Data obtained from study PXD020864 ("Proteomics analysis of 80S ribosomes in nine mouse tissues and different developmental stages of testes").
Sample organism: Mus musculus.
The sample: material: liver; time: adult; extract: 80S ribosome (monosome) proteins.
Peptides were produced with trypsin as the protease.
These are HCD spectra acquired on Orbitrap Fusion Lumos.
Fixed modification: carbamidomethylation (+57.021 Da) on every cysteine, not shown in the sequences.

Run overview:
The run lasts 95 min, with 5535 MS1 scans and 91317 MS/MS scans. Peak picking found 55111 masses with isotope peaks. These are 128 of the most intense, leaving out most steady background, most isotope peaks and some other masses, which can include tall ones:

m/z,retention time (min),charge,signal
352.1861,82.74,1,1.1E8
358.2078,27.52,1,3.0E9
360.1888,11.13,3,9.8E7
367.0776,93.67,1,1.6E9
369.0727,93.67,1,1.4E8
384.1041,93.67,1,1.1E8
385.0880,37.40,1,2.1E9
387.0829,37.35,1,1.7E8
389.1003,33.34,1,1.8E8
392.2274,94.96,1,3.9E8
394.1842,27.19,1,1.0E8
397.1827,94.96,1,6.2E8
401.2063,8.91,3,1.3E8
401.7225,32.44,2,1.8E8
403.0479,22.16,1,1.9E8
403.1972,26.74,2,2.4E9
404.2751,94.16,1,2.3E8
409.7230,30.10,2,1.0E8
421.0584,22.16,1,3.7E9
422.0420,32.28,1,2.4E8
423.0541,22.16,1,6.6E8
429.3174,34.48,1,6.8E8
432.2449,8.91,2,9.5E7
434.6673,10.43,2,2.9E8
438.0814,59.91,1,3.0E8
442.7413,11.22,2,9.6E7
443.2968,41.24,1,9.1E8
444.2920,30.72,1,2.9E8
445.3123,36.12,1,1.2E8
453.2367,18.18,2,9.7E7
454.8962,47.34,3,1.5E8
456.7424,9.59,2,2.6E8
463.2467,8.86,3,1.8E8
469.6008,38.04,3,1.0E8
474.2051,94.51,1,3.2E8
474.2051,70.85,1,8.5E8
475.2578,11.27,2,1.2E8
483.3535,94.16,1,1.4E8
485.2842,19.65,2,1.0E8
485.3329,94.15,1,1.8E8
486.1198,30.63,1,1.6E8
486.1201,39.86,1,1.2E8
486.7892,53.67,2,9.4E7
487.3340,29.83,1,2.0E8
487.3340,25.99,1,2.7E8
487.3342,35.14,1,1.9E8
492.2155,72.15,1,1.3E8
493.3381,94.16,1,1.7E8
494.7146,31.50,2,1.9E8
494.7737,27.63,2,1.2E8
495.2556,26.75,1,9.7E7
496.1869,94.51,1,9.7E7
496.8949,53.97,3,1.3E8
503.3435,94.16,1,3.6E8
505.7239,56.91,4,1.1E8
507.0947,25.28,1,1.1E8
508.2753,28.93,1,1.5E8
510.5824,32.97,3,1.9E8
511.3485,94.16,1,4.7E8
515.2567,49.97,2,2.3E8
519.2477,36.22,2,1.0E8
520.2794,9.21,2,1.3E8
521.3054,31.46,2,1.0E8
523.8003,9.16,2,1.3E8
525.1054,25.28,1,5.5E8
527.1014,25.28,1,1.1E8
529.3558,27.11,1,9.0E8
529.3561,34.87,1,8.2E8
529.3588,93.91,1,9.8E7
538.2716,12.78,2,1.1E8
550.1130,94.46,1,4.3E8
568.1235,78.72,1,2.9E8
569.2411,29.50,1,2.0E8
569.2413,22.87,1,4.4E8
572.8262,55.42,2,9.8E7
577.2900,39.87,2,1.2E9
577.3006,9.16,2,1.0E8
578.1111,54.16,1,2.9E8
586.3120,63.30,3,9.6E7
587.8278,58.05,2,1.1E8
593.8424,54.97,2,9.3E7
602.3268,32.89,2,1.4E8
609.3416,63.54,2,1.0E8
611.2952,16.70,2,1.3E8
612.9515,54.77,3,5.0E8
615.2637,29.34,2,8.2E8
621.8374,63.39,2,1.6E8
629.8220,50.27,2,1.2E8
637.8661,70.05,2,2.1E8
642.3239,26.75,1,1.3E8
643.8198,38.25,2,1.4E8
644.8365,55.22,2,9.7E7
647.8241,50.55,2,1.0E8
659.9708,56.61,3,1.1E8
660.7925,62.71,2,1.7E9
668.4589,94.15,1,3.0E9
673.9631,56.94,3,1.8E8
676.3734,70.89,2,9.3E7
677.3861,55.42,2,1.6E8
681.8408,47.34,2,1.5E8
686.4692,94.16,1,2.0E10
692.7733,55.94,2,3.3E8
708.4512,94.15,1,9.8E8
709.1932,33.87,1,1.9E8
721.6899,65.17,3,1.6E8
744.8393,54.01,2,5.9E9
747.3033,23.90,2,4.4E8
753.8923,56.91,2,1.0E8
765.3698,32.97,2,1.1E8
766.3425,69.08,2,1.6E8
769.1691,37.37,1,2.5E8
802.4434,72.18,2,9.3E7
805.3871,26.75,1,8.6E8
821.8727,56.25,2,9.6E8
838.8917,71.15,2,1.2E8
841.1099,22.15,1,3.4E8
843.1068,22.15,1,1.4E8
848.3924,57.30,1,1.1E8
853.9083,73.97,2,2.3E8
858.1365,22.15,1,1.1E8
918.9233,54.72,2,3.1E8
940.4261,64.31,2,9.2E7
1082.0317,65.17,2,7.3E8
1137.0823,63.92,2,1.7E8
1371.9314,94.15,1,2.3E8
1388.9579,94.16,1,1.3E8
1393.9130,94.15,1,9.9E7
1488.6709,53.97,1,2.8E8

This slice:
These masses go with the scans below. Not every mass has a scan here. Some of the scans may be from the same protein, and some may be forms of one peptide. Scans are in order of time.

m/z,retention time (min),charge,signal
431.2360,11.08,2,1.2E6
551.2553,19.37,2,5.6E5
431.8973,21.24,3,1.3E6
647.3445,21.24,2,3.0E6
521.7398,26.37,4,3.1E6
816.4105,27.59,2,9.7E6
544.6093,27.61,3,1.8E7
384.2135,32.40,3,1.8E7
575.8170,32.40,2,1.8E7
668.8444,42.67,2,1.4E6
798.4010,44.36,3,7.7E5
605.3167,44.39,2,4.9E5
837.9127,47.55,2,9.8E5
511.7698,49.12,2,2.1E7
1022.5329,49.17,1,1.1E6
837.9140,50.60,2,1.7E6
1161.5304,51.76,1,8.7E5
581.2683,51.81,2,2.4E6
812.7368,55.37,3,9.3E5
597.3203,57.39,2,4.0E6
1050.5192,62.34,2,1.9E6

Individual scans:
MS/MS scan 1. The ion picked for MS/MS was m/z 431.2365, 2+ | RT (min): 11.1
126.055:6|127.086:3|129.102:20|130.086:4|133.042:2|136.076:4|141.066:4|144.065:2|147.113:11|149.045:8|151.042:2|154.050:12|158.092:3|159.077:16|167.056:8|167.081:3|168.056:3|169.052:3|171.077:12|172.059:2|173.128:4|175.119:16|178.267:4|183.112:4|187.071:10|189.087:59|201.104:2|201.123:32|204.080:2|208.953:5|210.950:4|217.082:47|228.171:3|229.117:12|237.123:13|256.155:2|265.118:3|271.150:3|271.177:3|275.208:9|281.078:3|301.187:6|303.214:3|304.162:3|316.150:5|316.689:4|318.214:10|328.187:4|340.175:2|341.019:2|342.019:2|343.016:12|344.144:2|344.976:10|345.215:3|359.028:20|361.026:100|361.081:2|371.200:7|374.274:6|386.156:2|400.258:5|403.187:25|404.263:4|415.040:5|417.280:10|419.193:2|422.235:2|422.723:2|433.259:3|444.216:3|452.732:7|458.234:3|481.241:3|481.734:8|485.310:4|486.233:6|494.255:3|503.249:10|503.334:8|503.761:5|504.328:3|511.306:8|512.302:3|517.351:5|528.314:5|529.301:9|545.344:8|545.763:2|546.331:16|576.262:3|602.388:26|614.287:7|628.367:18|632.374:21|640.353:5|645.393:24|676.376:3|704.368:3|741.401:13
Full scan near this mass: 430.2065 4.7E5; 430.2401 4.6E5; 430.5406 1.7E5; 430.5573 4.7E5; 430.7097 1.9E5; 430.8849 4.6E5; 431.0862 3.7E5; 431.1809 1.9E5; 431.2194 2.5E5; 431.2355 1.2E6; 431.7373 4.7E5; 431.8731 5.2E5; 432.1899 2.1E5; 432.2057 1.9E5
Best match: SEVEVK(+43.01)K
Confidence: 90%
From: Betaine--homocysteine S-methyltransferase 1 (Bhmt, O35490)
Explained peaks:
a2 189.087
b2 217.082
y5 645.393
y1-H2O 129.102
y5-NH3 628.367
y1 147.113
y2 318.214
y3 417.280
y4-NH3 529.301
y2-NH3 301.187
b3 316.150
y3-NH3 400.258
y4-H2O 528.314
y1-NH3 130.086
internal VEV 328.187
precursor-NH3++ 422.723
precursor-H2O++ 422.235

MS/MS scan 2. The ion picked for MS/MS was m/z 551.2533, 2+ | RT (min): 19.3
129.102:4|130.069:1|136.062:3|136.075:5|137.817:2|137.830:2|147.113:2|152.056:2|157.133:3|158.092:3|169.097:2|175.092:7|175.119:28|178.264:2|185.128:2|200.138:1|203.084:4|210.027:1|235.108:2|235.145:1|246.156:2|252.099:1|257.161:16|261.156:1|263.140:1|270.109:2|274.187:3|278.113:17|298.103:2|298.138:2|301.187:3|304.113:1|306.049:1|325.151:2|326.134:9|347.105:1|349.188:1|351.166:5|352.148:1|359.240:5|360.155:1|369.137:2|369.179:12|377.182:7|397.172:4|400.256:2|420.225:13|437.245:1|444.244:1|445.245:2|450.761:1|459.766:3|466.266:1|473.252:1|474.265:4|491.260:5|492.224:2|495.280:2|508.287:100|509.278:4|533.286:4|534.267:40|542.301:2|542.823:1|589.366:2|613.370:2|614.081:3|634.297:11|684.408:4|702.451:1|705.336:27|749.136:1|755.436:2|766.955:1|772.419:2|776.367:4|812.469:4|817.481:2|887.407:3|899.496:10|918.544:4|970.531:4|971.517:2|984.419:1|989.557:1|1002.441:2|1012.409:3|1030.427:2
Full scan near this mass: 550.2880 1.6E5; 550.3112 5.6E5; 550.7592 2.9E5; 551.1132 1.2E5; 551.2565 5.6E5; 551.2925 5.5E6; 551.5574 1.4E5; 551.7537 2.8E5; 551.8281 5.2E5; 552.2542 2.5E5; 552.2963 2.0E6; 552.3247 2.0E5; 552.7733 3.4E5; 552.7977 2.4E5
Best match: VN(-17.03)EAACDIAR
Confidence: 75%
From: Betaine--homocysteine S-methyltransferase 1 (Bhmt, O35490), if the peptide is right
Explained peaks:
y1 175.119
y6 705.336
a4 369.179
y5 634.297
b3 326.134
y3 359.240
b4 397.172
y7 776.367
y4 474.265
y8-H2O 887.407
y1-NH3 158.092
y2 246.156
a3 298.138
internal N(-17.03)EA 298.103
a2 169.097
y9-H2O 984.419

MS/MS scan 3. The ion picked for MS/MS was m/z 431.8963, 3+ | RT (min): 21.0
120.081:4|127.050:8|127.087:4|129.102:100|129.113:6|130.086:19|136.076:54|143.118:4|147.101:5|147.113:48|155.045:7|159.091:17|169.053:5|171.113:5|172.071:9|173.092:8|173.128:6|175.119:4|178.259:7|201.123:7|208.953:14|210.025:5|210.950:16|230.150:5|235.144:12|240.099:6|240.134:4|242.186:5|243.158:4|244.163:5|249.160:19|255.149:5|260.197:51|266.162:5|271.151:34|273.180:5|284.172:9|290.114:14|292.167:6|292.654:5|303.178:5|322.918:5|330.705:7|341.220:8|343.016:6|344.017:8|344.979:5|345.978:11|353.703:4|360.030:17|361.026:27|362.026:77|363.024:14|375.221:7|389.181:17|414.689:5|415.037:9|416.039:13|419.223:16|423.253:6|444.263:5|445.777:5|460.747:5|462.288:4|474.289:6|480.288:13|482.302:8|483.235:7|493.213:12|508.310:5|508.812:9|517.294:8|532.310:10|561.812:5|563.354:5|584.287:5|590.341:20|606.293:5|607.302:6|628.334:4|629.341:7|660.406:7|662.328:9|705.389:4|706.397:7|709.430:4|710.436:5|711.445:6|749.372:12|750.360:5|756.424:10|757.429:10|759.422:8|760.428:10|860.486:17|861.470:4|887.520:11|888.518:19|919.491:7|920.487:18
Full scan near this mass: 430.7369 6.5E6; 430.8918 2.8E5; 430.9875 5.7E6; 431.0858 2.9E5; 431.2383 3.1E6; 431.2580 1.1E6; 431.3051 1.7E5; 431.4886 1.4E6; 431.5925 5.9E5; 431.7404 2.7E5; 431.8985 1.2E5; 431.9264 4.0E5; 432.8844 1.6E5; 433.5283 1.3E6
Best match: GNYVAEKISGQK
Confidence: 99%
From: Betaine--homocysteine S-methyltransferase 1 (Bhmt, O35490)
Explained peaks:
y1-H2O 129.102
imm(Y) 136.076
y1 147.113
y1-NH3 130.086
y8 860.486
y4 419.223
y9++ 480.288
y5 532.310
b2 172.071
y6 660.406
y6++ 330.705
b2-NH3 155.045
y10++ 561.812

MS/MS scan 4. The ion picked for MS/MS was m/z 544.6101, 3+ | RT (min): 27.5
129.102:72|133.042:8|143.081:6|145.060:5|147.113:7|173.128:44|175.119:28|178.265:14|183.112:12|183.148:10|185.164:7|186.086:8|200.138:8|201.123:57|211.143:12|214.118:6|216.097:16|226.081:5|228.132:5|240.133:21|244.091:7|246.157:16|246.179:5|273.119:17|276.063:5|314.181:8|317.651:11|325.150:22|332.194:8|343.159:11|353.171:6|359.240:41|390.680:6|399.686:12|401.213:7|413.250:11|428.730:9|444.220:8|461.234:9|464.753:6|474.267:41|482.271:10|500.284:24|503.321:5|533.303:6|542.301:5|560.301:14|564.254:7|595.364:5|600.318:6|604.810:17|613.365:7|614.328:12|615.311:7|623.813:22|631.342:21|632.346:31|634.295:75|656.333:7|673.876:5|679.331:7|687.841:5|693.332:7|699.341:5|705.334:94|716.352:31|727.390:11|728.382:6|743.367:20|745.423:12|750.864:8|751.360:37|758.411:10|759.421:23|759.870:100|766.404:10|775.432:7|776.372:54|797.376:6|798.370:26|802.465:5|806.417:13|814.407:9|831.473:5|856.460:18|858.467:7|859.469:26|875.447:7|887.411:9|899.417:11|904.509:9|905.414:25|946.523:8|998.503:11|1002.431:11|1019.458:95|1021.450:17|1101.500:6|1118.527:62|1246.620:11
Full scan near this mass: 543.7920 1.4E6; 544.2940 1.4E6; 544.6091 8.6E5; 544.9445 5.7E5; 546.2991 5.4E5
Best match: ISGQKVNEAACDIAR
Confidence: 99%
From: Betaine--homocysteine S-methyltransferase 1 (Bhmt, O35490)
Explained peaks:
y14++ 759.870
y9 1019.458
y6 705.334
y5 634.295
y10 1118.527
b2 201.123
y7 776.372
a2 173.128
y4 474.267
y3 359.240
y14-NH3++ 751.360
y13++ 716.352
y1 175.119
y8 905.414
y11++ 623.813
b3-H2O 240.133
b8 856.460
internal SGQ 273.119
y2 246.157
internal NE-CO 216.097
b2-H2O 183.112
y5++ 317.651
internal GQKV 413.250
y11 1246.620
y9-NH3 1002.431
b8++ 428.730
y8-H2O 887.411
y14-H2O++ 750.864
internal GQK 314.181
internal GQ 186.086
imm(C(cam)) 133.042
internal NE 244.091
internal SGQK 401.213
y12-NH3++ 679.331
b6 613.365
y6++ 353.171
internal AA 143.081
y10-NH3 1101.500
internal VN 214.118
internal CD 276.063
internal NE-H2O 226.081
y12++ 687.841
internal SG 145.060
Probable second peptide in the scan: EVNLAVENAK (2+, m/z 543.79): y1 147.113, y3 332.194, b3 343.159, y4 461.234, y5 560.301, y6 631.342, y8 858.467

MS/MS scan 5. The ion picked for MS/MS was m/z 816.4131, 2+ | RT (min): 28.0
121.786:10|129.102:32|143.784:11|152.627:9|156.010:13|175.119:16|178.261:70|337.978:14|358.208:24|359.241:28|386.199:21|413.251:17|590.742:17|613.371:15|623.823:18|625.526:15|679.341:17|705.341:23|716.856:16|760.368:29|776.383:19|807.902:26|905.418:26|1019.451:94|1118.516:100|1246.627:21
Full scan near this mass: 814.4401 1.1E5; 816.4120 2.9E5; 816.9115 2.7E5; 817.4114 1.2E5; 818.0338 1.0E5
The same neutral mass as scan 4, at another charge. The peaks in common include scan 4's y3, y6, y7, y8, y9, y10, y11 and y11++.
Best match: ISGQKVNEAACDIAR
Confidence: 99%
From: Betaine--homocysteine S-methyltransferase 1 (Bhmt, O35490)
Explained peaks:
y10 1118.516
y9 1019.451
y3 359.241
precursor-NH3++ 807.902
y8 905.418
a4 358.208
y6 705.341
b4 386.199
y11 1246.627
y7 776.383
y11++ 623.823
y12-NH3++ 679.341
internal GQKV 413.251
y1 175.119
b6 613.371

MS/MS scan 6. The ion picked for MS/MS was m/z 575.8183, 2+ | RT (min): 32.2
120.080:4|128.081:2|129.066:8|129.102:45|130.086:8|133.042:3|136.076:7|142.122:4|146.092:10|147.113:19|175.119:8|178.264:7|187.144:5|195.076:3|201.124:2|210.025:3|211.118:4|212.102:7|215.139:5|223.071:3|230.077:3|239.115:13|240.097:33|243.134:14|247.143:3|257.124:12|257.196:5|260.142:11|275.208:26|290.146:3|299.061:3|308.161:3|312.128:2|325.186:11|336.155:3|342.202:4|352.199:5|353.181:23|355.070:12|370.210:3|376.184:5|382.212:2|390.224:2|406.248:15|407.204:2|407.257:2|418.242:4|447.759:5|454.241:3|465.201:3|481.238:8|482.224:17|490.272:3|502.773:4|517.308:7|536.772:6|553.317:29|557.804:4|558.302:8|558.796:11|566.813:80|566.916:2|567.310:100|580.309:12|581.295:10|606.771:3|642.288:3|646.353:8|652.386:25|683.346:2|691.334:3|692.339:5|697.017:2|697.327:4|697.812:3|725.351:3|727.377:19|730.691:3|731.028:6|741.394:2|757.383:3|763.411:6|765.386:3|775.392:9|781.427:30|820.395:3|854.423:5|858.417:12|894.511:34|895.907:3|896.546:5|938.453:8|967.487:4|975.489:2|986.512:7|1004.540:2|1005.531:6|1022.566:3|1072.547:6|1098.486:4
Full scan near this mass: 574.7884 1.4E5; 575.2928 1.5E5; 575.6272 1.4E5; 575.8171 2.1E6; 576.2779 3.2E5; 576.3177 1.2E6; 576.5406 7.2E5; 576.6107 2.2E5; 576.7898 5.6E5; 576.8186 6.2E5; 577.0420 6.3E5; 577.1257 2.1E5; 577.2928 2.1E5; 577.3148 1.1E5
Best match: QQLEVFMKK
Confidence: 99%
From: Betaine--homocysteine S-methyltransferase 1 (Bhmt, O35490)
Explained peaks:
precursor-NH3++ 567.310
precursor-H2O++ 566.813
y1-H2O 129.102
y7 894.511
b2-NH3 240.097
y6 781.427
y4 553.317
y2 275.208
y5 652.386
b3-NH3 353.181
y1 147.113
b6-H2O 727.377
b4-NH3 482.224
y3 406.248
internal LE 243.134
b2-H2O 239.115
b5-H2O 580.309
b7-H2O 858.417
b2 257.124
internal MK 260.142
b5-NH3 581.295
b4-H2O 481.238
y1-NH3 130.086
b8-H2O 986.512
y6-H2O 763.411
b3-H2O 352.199
y7++ 447.759
internal EVF 376.184
internal LE-CO 215.139
y2-H2O 257.196
internal LEV 342.202
imm(F) 120.080
y8 1022.566
internal VF 247.143
b3 370.210
y6-H2O++ 382.212

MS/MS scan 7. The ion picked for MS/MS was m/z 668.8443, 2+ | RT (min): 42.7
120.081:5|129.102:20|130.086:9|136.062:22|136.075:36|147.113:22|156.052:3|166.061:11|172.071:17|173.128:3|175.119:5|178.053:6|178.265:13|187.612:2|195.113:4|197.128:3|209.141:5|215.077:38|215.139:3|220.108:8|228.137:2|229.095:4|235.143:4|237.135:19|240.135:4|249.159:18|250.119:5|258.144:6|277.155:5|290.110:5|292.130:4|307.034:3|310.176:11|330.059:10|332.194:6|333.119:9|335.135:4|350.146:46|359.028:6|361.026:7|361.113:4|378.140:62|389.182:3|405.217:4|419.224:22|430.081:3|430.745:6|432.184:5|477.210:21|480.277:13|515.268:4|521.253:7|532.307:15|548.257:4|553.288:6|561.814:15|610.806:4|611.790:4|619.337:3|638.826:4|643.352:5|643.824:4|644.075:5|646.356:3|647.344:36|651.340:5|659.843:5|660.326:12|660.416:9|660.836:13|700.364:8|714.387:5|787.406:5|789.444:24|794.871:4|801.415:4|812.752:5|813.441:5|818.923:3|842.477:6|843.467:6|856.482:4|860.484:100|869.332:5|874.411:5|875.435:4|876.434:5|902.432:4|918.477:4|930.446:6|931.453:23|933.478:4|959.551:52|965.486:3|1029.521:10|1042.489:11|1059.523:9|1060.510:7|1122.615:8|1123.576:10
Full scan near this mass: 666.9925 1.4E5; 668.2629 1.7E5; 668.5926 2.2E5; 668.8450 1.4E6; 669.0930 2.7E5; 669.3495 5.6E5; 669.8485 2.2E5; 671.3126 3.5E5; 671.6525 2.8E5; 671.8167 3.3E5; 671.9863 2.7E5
Compared with scan 3, the neutral mass is about 43.01 Da heavier. Recurring here: that scan's y1, y4, y5, y6, y8, y9++ and y10++. Moved by the same mass: that scan's b2 to 215.077.
Best match: (+43.01)-GNYVAEKISGQK
Confidence: 85%
From: Betaine--homocysteine S-methyltransferase 1 (Bhmt, O35490)
Explained peaks:
y8 860.484
b3 378.140
y9 959.551
a3 350.146
b2 215.077
imm(Y) 136.075
y7 789.444
y4 419.224
y1 147.113
b4 477.210
y1-H2O 129.102
y5 532.307
y10++ 561.814
y9++ 480.277
precursor-NH3++ 660.326
y6 660.416
y1-NH3 130.086
y10 1122.615
y3 332.194
y2-NH3 258.144
y10-NH3++ 553.288
y8-H2O 842.477
y8++ 430.745
y8-NH3 843.467
precursor-H2O++ 659.843
b8 918.477
b3-NH3 361.113
b5 548.257

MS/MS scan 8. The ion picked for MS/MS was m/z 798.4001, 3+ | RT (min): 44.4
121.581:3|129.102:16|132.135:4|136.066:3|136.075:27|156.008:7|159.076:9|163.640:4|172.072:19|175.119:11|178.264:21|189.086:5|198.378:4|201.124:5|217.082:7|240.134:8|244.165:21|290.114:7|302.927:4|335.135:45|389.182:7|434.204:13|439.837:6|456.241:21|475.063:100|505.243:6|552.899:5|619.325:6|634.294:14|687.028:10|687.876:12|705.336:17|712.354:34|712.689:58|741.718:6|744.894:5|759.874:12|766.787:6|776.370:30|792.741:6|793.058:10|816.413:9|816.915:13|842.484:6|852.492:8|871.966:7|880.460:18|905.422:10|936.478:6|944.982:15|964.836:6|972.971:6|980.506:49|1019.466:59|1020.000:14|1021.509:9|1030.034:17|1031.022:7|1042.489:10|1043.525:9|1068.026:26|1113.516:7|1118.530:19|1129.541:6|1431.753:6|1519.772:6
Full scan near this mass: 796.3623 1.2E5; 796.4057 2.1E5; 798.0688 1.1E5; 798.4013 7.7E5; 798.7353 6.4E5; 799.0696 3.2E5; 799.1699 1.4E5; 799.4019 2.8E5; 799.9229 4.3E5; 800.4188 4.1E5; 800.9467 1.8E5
Against scan 5, the neutral mass is about 761.37 Da heavier. Shared peaks include scan 5's y1, y6, y7, y8, y9 and y10.
Best match: GNYVAEKISGQKVNEAACDIAR
Confidence: 99%
From: Betaine--homocysteine S-methyltransferase 1 (Bhmt, O35490)
Explained peaks:
y9 1019.466
y18++ 980.506
b3 335.135
y7 776.370
imm(Y) 136.075
y10 1118.530
b2 172.072
b17++ 880.460
y6 705.336
y19++ 1030.034
y17++ 944.982
y15++ isotope 816.915
b4 434.204
b13++ 687.876
y14++ 759.874
y1 175.119
y8 905.422
y19+++ 687.028
y15++ 816.413
y19-NH3++ 1021.509
y17-NH3++ 936.478
b5 505.243
b14++ 744.894
internal IS 201.124

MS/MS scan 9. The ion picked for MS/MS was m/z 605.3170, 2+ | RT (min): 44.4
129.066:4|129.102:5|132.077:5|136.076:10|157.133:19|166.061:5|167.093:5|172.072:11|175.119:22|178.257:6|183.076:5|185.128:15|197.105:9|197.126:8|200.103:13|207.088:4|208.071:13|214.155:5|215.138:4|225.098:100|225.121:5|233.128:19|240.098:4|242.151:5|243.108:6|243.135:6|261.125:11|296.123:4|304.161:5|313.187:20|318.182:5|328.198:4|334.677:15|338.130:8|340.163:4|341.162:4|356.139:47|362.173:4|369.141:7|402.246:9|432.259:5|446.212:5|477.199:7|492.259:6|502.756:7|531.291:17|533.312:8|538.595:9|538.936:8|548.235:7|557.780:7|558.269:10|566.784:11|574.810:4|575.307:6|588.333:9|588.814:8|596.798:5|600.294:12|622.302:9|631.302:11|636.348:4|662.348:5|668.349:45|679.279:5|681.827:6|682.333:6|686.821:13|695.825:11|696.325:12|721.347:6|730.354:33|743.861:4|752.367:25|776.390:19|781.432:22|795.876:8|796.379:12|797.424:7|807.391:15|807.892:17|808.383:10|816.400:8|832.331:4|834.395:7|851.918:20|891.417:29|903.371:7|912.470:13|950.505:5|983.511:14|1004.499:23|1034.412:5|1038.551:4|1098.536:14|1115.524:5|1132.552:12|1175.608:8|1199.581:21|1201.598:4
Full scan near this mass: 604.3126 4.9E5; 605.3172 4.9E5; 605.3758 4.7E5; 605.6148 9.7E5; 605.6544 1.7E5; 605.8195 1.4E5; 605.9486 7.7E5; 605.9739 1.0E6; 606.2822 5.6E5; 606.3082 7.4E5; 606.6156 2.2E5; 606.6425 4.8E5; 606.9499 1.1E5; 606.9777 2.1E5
Best match: unassigned

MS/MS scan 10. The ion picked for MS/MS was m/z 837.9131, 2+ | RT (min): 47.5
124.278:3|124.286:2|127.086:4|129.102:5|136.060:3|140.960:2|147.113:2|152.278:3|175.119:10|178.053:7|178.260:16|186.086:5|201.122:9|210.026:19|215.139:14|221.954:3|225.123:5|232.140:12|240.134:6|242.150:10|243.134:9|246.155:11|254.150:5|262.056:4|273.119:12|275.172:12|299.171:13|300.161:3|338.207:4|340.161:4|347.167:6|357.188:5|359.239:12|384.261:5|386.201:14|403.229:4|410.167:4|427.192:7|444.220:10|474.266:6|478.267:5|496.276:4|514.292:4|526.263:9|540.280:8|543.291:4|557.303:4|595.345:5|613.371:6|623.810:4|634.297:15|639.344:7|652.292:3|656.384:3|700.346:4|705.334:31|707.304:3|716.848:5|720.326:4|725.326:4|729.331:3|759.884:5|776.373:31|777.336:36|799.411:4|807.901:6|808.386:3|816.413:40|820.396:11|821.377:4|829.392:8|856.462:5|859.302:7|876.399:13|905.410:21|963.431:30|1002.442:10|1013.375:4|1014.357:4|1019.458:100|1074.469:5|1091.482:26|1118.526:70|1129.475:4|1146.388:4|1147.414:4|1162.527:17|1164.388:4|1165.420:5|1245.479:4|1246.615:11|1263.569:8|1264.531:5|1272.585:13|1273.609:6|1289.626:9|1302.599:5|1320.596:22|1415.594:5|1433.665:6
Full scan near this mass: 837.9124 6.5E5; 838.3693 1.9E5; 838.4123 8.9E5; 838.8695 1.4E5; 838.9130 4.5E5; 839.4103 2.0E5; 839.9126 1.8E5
Relative to scan 5, this peptide measures about 43.00 Da heavier. The peaks in common include that scan's b4, y1, y3, y6, y7, y8, y9 and y10. Shifted by that mass: that scan's y11 to 1289.626.
Best match: ISGQK(+43.01)VNEAACDIAR
Confidence: 90%
From: Betaine--homocysteine S-methyltransferase 1 (Bhmt, O35490)
Explained peaks:
y9 1019.458
y10 1118.526
y6 705.334
y7 776.373
y8 905.410
y5 634.297
b4 386.201
y11-NH3 1272.585
y3 359.239
internal SGQ 273.119
y2 246.155
internal SGQK(+43.01) 444.220
y1 175.119
y11 1289.626
b2 201.122
b5-NH3 540.280
precursor-NH3++ 829.392
b6-NH3 639.344
y4 474.266
b3-H2O 240.134
internal GQ 186.086
internal GQK(+43.01) 357.188
b5 557.303
y12-H2O++ 700.346

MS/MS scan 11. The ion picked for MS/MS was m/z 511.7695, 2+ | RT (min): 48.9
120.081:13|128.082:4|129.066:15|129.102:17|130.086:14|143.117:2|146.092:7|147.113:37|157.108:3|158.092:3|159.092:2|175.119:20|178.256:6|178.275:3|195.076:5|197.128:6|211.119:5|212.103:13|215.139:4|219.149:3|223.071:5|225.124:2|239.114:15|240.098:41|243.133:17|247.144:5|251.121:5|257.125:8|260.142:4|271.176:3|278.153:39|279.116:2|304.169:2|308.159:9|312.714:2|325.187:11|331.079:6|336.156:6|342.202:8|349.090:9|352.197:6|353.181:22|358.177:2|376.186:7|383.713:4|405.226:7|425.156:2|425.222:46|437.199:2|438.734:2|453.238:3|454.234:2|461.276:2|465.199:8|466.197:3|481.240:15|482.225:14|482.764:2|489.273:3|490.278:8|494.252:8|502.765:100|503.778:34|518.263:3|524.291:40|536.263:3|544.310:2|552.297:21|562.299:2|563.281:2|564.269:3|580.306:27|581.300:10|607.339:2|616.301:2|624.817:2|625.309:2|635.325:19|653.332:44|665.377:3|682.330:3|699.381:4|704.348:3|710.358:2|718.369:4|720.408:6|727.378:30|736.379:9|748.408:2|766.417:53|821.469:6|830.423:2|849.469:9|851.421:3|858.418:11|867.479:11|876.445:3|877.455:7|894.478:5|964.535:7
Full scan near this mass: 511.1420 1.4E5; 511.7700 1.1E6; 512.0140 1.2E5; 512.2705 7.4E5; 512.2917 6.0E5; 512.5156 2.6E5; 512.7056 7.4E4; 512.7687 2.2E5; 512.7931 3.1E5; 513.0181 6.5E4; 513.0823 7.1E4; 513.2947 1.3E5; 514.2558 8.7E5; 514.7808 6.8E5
Compared with scan 6, the neutral mass is about 128.10 Da lighter. Recurring here: that scan's b2 and y1. Moved by the same mass: that scan's y3 to 278.153 (y2 here), y4 to 425.222 (y3 here), y5 to 524.291 (y4 here), y6 to 653.332 (y5 here), y7 to 766.417 (y6 here).
Best match: QQLEVFMK
Confidence: 99%
From: Betaine--homocysteine S-methyltransferase 1 (Bhmt, O35490)
Explained peaks:
precursor-H2O++ 502.765
y6 766.417
y3 425.222
y5 653.332
b2-NH3 240.098
y4 524.291
y2 278.153
y1 147.113
b6-H2O 727.378
b5-H2O 580.306
b3-NH3 353.181
y5-H2O 635.325
y1-H2O 129.102
internal LE 243.133
b4-H2O 481.240
b2-H2O 239.114
b4-NH3 482.225
y1-NH3 130.086
imm(F) 120.081
b7-H2O 858.418
b5-NH3 581.300
b2 257.125
internal LEV 342.202
internal EVF 376.186
y7-NH3 877.455
b3-H2O 352.197
internal VF 247.144
y7 894.478
internal FM-CO 251.121
y2-H2O 260.142
y6++ 383.713
internal LE-CO 215.139
internal LEVF 489.273
internal VF-CO 219.149
y7-H2O++ 438.734
internal FM 279.116
y6-H2O 748.408
internal EVF-H2O 358.177
internal LE-H2O 225.124

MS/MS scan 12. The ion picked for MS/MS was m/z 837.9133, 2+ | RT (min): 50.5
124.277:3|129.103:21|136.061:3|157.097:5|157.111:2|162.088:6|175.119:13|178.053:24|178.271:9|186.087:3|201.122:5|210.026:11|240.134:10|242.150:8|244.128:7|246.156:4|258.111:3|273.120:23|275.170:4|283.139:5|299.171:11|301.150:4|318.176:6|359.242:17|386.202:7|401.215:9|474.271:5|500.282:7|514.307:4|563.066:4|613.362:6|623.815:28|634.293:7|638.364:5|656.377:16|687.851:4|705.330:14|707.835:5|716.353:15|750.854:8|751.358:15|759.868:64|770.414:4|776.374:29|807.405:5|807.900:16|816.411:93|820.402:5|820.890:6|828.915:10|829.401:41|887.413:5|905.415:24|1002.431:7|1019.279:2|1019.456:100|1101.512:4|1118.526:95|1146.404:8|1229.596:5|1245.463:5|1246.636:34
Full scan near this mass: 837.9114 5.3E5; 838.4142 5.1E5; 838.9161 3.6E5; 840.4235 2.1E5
The same precursor as scan 10, but 3 min later. A modification may sit on another residue here, which would move the fragments between the two sites. The peaks in common include scan 10's y3, y4, y5, y6, y7, y8, y9 and y10.
Best match: (+43.01)-ISGQKVNEAACDIAR
Confidence: 90%
From: Betaine--homocysteine S-methyltransferase 1 (Bhmt, O35490)
Explained peaks:
y9 1019.456
y10 1118.526
y14++ 759.868
precursor-NH3++ 829.401
y11 1246.636
y7 776.374
y11++ 623.815
y8 905.415
internal SGQ 273.120
a1 129.103
y3 359.242
b6 656.377
y14-NH3++ 751.358
y13++ 716.353
y6 705.330
y1 175.119
precursor-H2O++ 828.915
internal SGQK 401.215
b14++ 750.854
y5 634.293
b2 244.128
y9-NH3 1002.431
b1 157.097
b3-H2O 283.139
y4 474.271
y8-H2O 887.413
y13-NH3++ 707.835
b6-H2O 638.364
y11-NH3 1229.596
b3 301.150
y2 246.156
y12++ 687.851
b7 770.414
y10-NH3 1101.512
internal GQ 186.087

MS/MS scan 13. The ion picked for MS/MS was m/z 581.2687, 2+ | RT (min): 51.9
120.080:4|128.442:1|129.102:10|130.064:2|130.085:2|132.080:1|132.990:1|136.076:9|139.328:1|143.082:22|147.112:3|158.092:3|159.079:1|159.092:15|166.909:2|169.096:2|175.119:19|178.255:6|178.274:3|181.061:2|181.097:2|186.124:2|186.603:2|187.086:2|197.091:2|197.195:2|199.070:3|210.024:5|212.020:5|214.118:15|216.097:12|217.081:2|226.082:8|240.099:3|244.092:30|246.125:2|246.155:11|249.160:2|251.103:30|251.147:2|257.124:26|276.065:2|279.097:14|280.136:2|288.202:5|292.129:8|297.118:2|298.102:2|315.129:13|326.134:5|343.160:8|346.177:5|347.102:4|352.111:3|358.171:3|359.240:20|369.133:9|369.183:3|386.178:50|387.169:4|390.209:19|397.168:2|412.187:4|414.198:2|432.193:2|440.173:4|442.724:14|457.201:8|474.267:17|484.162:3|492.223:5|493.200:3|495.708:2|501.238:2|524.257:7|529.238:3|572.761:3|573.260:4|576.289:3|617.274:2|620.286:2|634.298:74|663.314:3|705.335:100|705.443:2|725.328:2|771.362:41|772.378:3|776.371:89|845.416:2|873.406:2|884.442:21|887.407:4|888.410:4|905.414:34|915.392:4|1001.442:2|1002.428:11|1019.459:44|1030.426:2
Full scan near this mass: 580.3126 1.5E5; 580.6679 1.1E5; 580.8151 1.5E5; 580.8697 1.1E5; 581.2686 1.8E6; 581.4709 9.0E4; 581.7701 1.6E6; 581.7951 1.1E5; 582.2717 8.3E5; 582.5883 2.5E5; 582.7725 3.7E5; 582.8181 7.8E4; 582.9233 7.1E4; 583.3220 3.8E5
Relative to scan 10, this peptide measures about 513.29 Da lighter. Recurring here: scan 10's y2, y3, y4, y5, y6, y7, y8 and y9.
Best match: (+43.01)-VNEAACDIAR
Confidence: 85%
From: Betaine--homocysteine S-methyltransferase 1 (Bhmt, O35490)
Explained peaks:
y6 705.335
y7 776.371
y5 634.298
y9 1019.459
y8 905.414
internal NE 244.092
b2 257.124
b1 143.082
y3 359.240
y1 175.119
y4 474.267
internal NEA 315.129
internal NE-CO 216.097
y9-NH3 1002.428
y2 246.155
internal NE-H2O 226.082
b4 457.201
y8-H2O isotope 888.410
y8-H2O 887.407
internal ACD 347.102
b4-NH3 440.173
precursor-NH3++ isotope 573.260
y1-NH3 158.092
b2-NH3 240.099
a3 358.171
precursor-NH3++ 572.761
internal CD 276.065
y9-H2O 1001.442
internal NEA-H2O 297.118
y5-NH3 617.274

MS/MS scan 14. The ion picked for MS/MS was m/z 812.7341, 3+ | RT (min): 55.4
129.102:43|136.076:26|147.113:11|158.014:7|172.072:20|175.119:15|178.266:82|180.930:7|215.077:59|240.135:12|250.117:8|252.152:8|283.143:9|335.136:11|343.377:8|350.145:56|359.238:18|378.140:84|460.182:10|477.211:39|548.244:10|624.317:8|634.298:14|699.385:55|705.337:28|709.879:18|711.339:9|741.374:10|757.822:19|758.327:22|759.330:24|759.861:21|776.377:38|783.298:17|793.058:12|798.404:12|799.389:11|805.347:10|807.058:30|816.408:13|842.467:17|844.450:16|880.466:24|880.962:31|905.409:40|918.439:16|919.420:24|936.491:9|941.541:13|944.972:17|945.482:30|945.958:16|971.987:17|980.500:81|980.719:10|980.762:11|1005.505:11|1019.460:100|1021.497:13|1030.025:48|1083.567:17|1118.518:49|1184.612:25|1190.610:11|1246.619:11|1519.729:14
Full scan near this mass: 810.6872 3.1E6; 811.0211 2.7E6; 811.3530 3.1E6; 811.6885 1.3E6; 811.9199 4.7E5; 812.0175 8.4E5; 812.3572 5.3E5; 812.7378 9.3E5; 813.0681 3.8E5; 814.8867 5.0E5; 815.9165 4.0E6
Against scan 8, this peptide measures about 43.00 Da heavier. Shared peaks include scan 8's y8, y9, y10, y14++, y15++, y17++, y18++ and y19++. Moved by the same mass: scan 8's b2 to 215.077, b3 to 378.140, b4 to 477.211, b5 to 548.244.
Best match: (+43.01)-GNYVAEKISGQKVNEAACDIAR
Confidence: 85%
From: Betaine--homocysteine S-methyltransferase 1 (Bhmt, O35490)
Explained peaks:
y9 1019.460
b3 378.140
y18++ 980.500
b2 215.077
a3 350.145
y10 1118.518
y19++ 1030.025
y8 905.409
b4 477.211
y7 776.377
y16++ isotope 880.962
precursor-NH3+++ 807.058
y6 705.337
imm(Y) 136.076
y16++ 880.466
y14++ 759.861
y3 359.238
y17++ 944.972
y18-NH3++ 971.987
y1 175.119
y5 634.298
y15++ 816.408
y11 1246.619
b9 1005.505
y20+++ 741.374
b5 548.244
b4-NH3 460.182

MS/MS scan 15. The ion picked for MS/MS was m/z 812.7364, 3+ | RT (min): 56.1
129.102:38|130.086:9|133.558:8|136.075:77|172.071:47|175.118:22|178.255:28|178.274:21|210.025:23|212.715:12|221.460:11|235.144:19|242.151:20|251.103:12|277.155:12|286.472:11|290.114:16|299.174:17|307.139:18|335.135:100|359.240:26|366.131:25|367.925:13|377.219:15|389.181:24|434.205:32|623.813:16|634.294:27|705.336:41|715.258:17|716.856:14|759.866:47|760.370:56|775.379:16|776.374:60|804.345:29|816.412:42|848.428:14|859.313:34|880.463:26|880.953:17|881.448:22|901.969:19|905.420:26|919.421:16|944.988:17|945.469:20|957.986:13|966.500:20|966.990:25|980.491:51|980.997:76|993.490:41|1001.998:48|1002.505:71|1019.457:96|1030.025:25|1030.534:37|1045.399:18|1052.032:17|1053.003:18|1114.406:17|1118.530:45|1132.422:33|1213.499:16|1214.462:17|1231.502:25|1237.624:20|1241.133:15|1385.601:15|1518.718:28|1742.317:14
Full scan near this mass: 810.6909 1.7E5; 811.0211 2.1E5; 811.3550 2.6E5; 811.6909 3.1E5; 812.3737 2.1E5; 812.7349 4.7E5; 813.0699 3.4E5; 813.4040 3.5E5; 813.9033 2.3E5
Same precursor as scan 14. A modification may sit on another residue here, which would move the fragments between the two sites. Shared peaks include scan 14's y3, y6, y7, y8, y9, y10, y14++ and y15++.
Best match: GNYVAEK(+43.01)ISGQKVNEAACDIAR
Confidence: 90%
From: Betaine--homocysteine S-methyltransferase 1 (Bhmt, O35490)
Explained peaks:
b3 335.135
y9 1019.457
imm(Y) 136.075
y18++ isotope 1002.505
y7 776.374
y14++ isotope 760.370
y18++ 1001.998
y14++ 759.866
b2 172.071
y10 1118.530
y15++ 816.412
y18-NH3++ 993.490
y6 705.336
b4 434.205
y14 1518.718
b6 634.294
y8 905.420
y3 359.240
y1 175.118
y17++ 966.500
b17++ 901.969
a3 307.139
y11++ 623.813
y17-NH3++ 957.986

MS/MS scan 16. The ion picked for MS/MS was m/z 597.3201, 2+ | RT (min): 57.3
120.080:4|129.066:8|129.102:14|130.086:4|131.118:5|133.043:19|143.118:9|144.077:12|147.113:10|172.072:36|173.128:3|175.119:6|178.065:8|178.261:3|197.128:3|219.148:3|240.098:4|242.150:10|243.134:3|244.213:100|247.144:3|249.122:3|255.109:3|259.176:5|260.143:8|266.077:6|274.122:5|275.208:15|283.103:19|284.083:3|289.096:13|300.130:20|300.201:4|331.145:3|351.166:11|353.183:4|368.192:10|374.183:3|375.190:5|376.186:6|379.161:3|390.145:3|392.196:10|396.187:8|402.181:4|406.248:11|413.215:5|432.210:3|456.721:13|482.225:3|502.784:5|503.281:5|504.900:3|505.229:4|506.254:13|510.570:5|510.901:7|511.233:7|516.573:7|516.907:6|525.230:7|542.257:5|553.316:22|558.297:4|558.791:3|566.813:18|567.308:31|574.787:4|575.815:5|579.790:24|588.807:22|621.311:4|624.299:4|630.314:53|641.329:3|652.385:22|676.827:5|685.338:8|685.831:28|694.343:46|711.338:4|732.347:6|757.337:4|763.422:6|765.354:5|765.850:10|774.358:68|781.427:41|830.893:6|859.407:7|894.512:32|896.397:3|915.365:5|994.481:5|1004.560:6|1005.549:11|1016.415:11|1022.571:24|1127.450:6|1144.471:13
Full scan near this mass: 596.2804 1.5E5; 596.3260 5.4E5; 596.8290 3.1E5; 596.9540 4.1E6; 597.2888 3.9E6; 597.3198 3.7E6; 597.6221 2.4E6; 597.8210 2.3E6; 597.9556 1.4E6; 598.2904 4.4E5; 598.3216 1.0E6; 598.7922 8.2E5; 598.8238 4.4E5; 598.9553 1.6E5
Compared with scan 6, the neutral mass is about 43.00 Da heavier. The peaks in common include scan 6's y1, y2, y3, y4, y5, y6, y7 and y8. Moved by the same mass: that scan's b2 to 300.130, b3 to 413.215.
Best match: (+43.01)-QQLEVFMKK
Confidence: 85%
From: Betaine--homocysteine S-methyltransferase 1 (Bhmt, O35490)
Explained peaks:
y6 781.427
b1 172.072
y7 894.512
y8 1022.571
y5 652.385
y4 553.316
precursor-NH3++ 588.807
b2 300.130
b2-NH3 283.103
y2 275.208
y1-H2O 129.102
a1 144.077
y8-NH3 1005.549
y3 406.248
y1 147.113
b3-NH3 396.187
b4-NH3 525.230
internal EVF 376.186
y8-H2O 1004.560
y6-H2O 763.422
b3 413.215
b4 542.257
y8-NH3++ 503.281
y8-H2O++ 502.784
b5-NH3 624.299
y1-NH3 130.086
imm(F) 120.080
b5 641.329

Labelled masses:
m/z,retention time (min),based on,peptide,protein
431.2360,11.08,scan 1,SEVEVK(+43.01)K,Bhmt
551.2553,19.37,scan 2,VN(-17.03)EAACDIAR (uncertain),"Bhmt, if the peptide is right"
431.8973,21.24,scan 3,GNYVAEKISGQK,Bhmt
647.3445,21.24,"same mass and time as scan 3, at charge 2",GNYVAEKISGQK,Bhmt
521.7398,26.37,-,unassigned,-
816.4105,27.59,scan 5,ISGQKVNEAACDIAR,Bhmt
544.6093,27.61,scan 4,ISGQKVNEAACDIAR,Bhmt
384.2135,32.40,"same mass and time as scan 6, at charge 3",QQLEVFMKK,Bhmt
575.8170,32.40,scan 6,QQLEVFMKK,Bhmt
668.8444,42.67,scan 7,(+43.01)-GNYVAEKISGQK,Bhmt
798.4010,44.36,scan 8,GNYVAEKISGQKVNEAACDIAR,Bhmt
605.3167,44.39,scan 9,unassigned,-
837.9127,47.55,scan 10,ISGQK(+43.01)VNEAACDIAR,Bhmt
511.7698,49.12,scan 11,QQLEVFMK,Bhmt
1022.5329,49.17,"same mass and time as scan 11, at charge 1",QQLEVFMK,Bhmt
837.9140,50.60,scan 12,(+43.01)-ISGQKVNEAACDIAR,Bhmt
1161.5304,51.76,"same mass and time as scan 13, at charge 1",(+43.01)-VNEAACDIAR,Bhmt
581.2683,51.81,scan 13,(+43.01)-VNEAACDIAR,Bhmt
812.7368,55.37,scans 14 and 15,GNYVAEK(+43.01)ISGQKVNEAACDIAR,Bhmt
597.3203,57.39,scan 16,(+43.01)-QQLEVFMKK,Bhmt
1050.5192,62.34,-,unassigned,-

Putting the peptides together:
- Scans 1, 3, 4, 5, 6, 7, 8, 10, 11, 12, 13, 14, 15 and 16: 7 peptides of Betaine--homocysteine S-methyltransferase 1 (Bhmt, O35490). These scans cover residues 87-108, 133-139 and 143-151 of its 407 residues. Scan 2 may belong here too.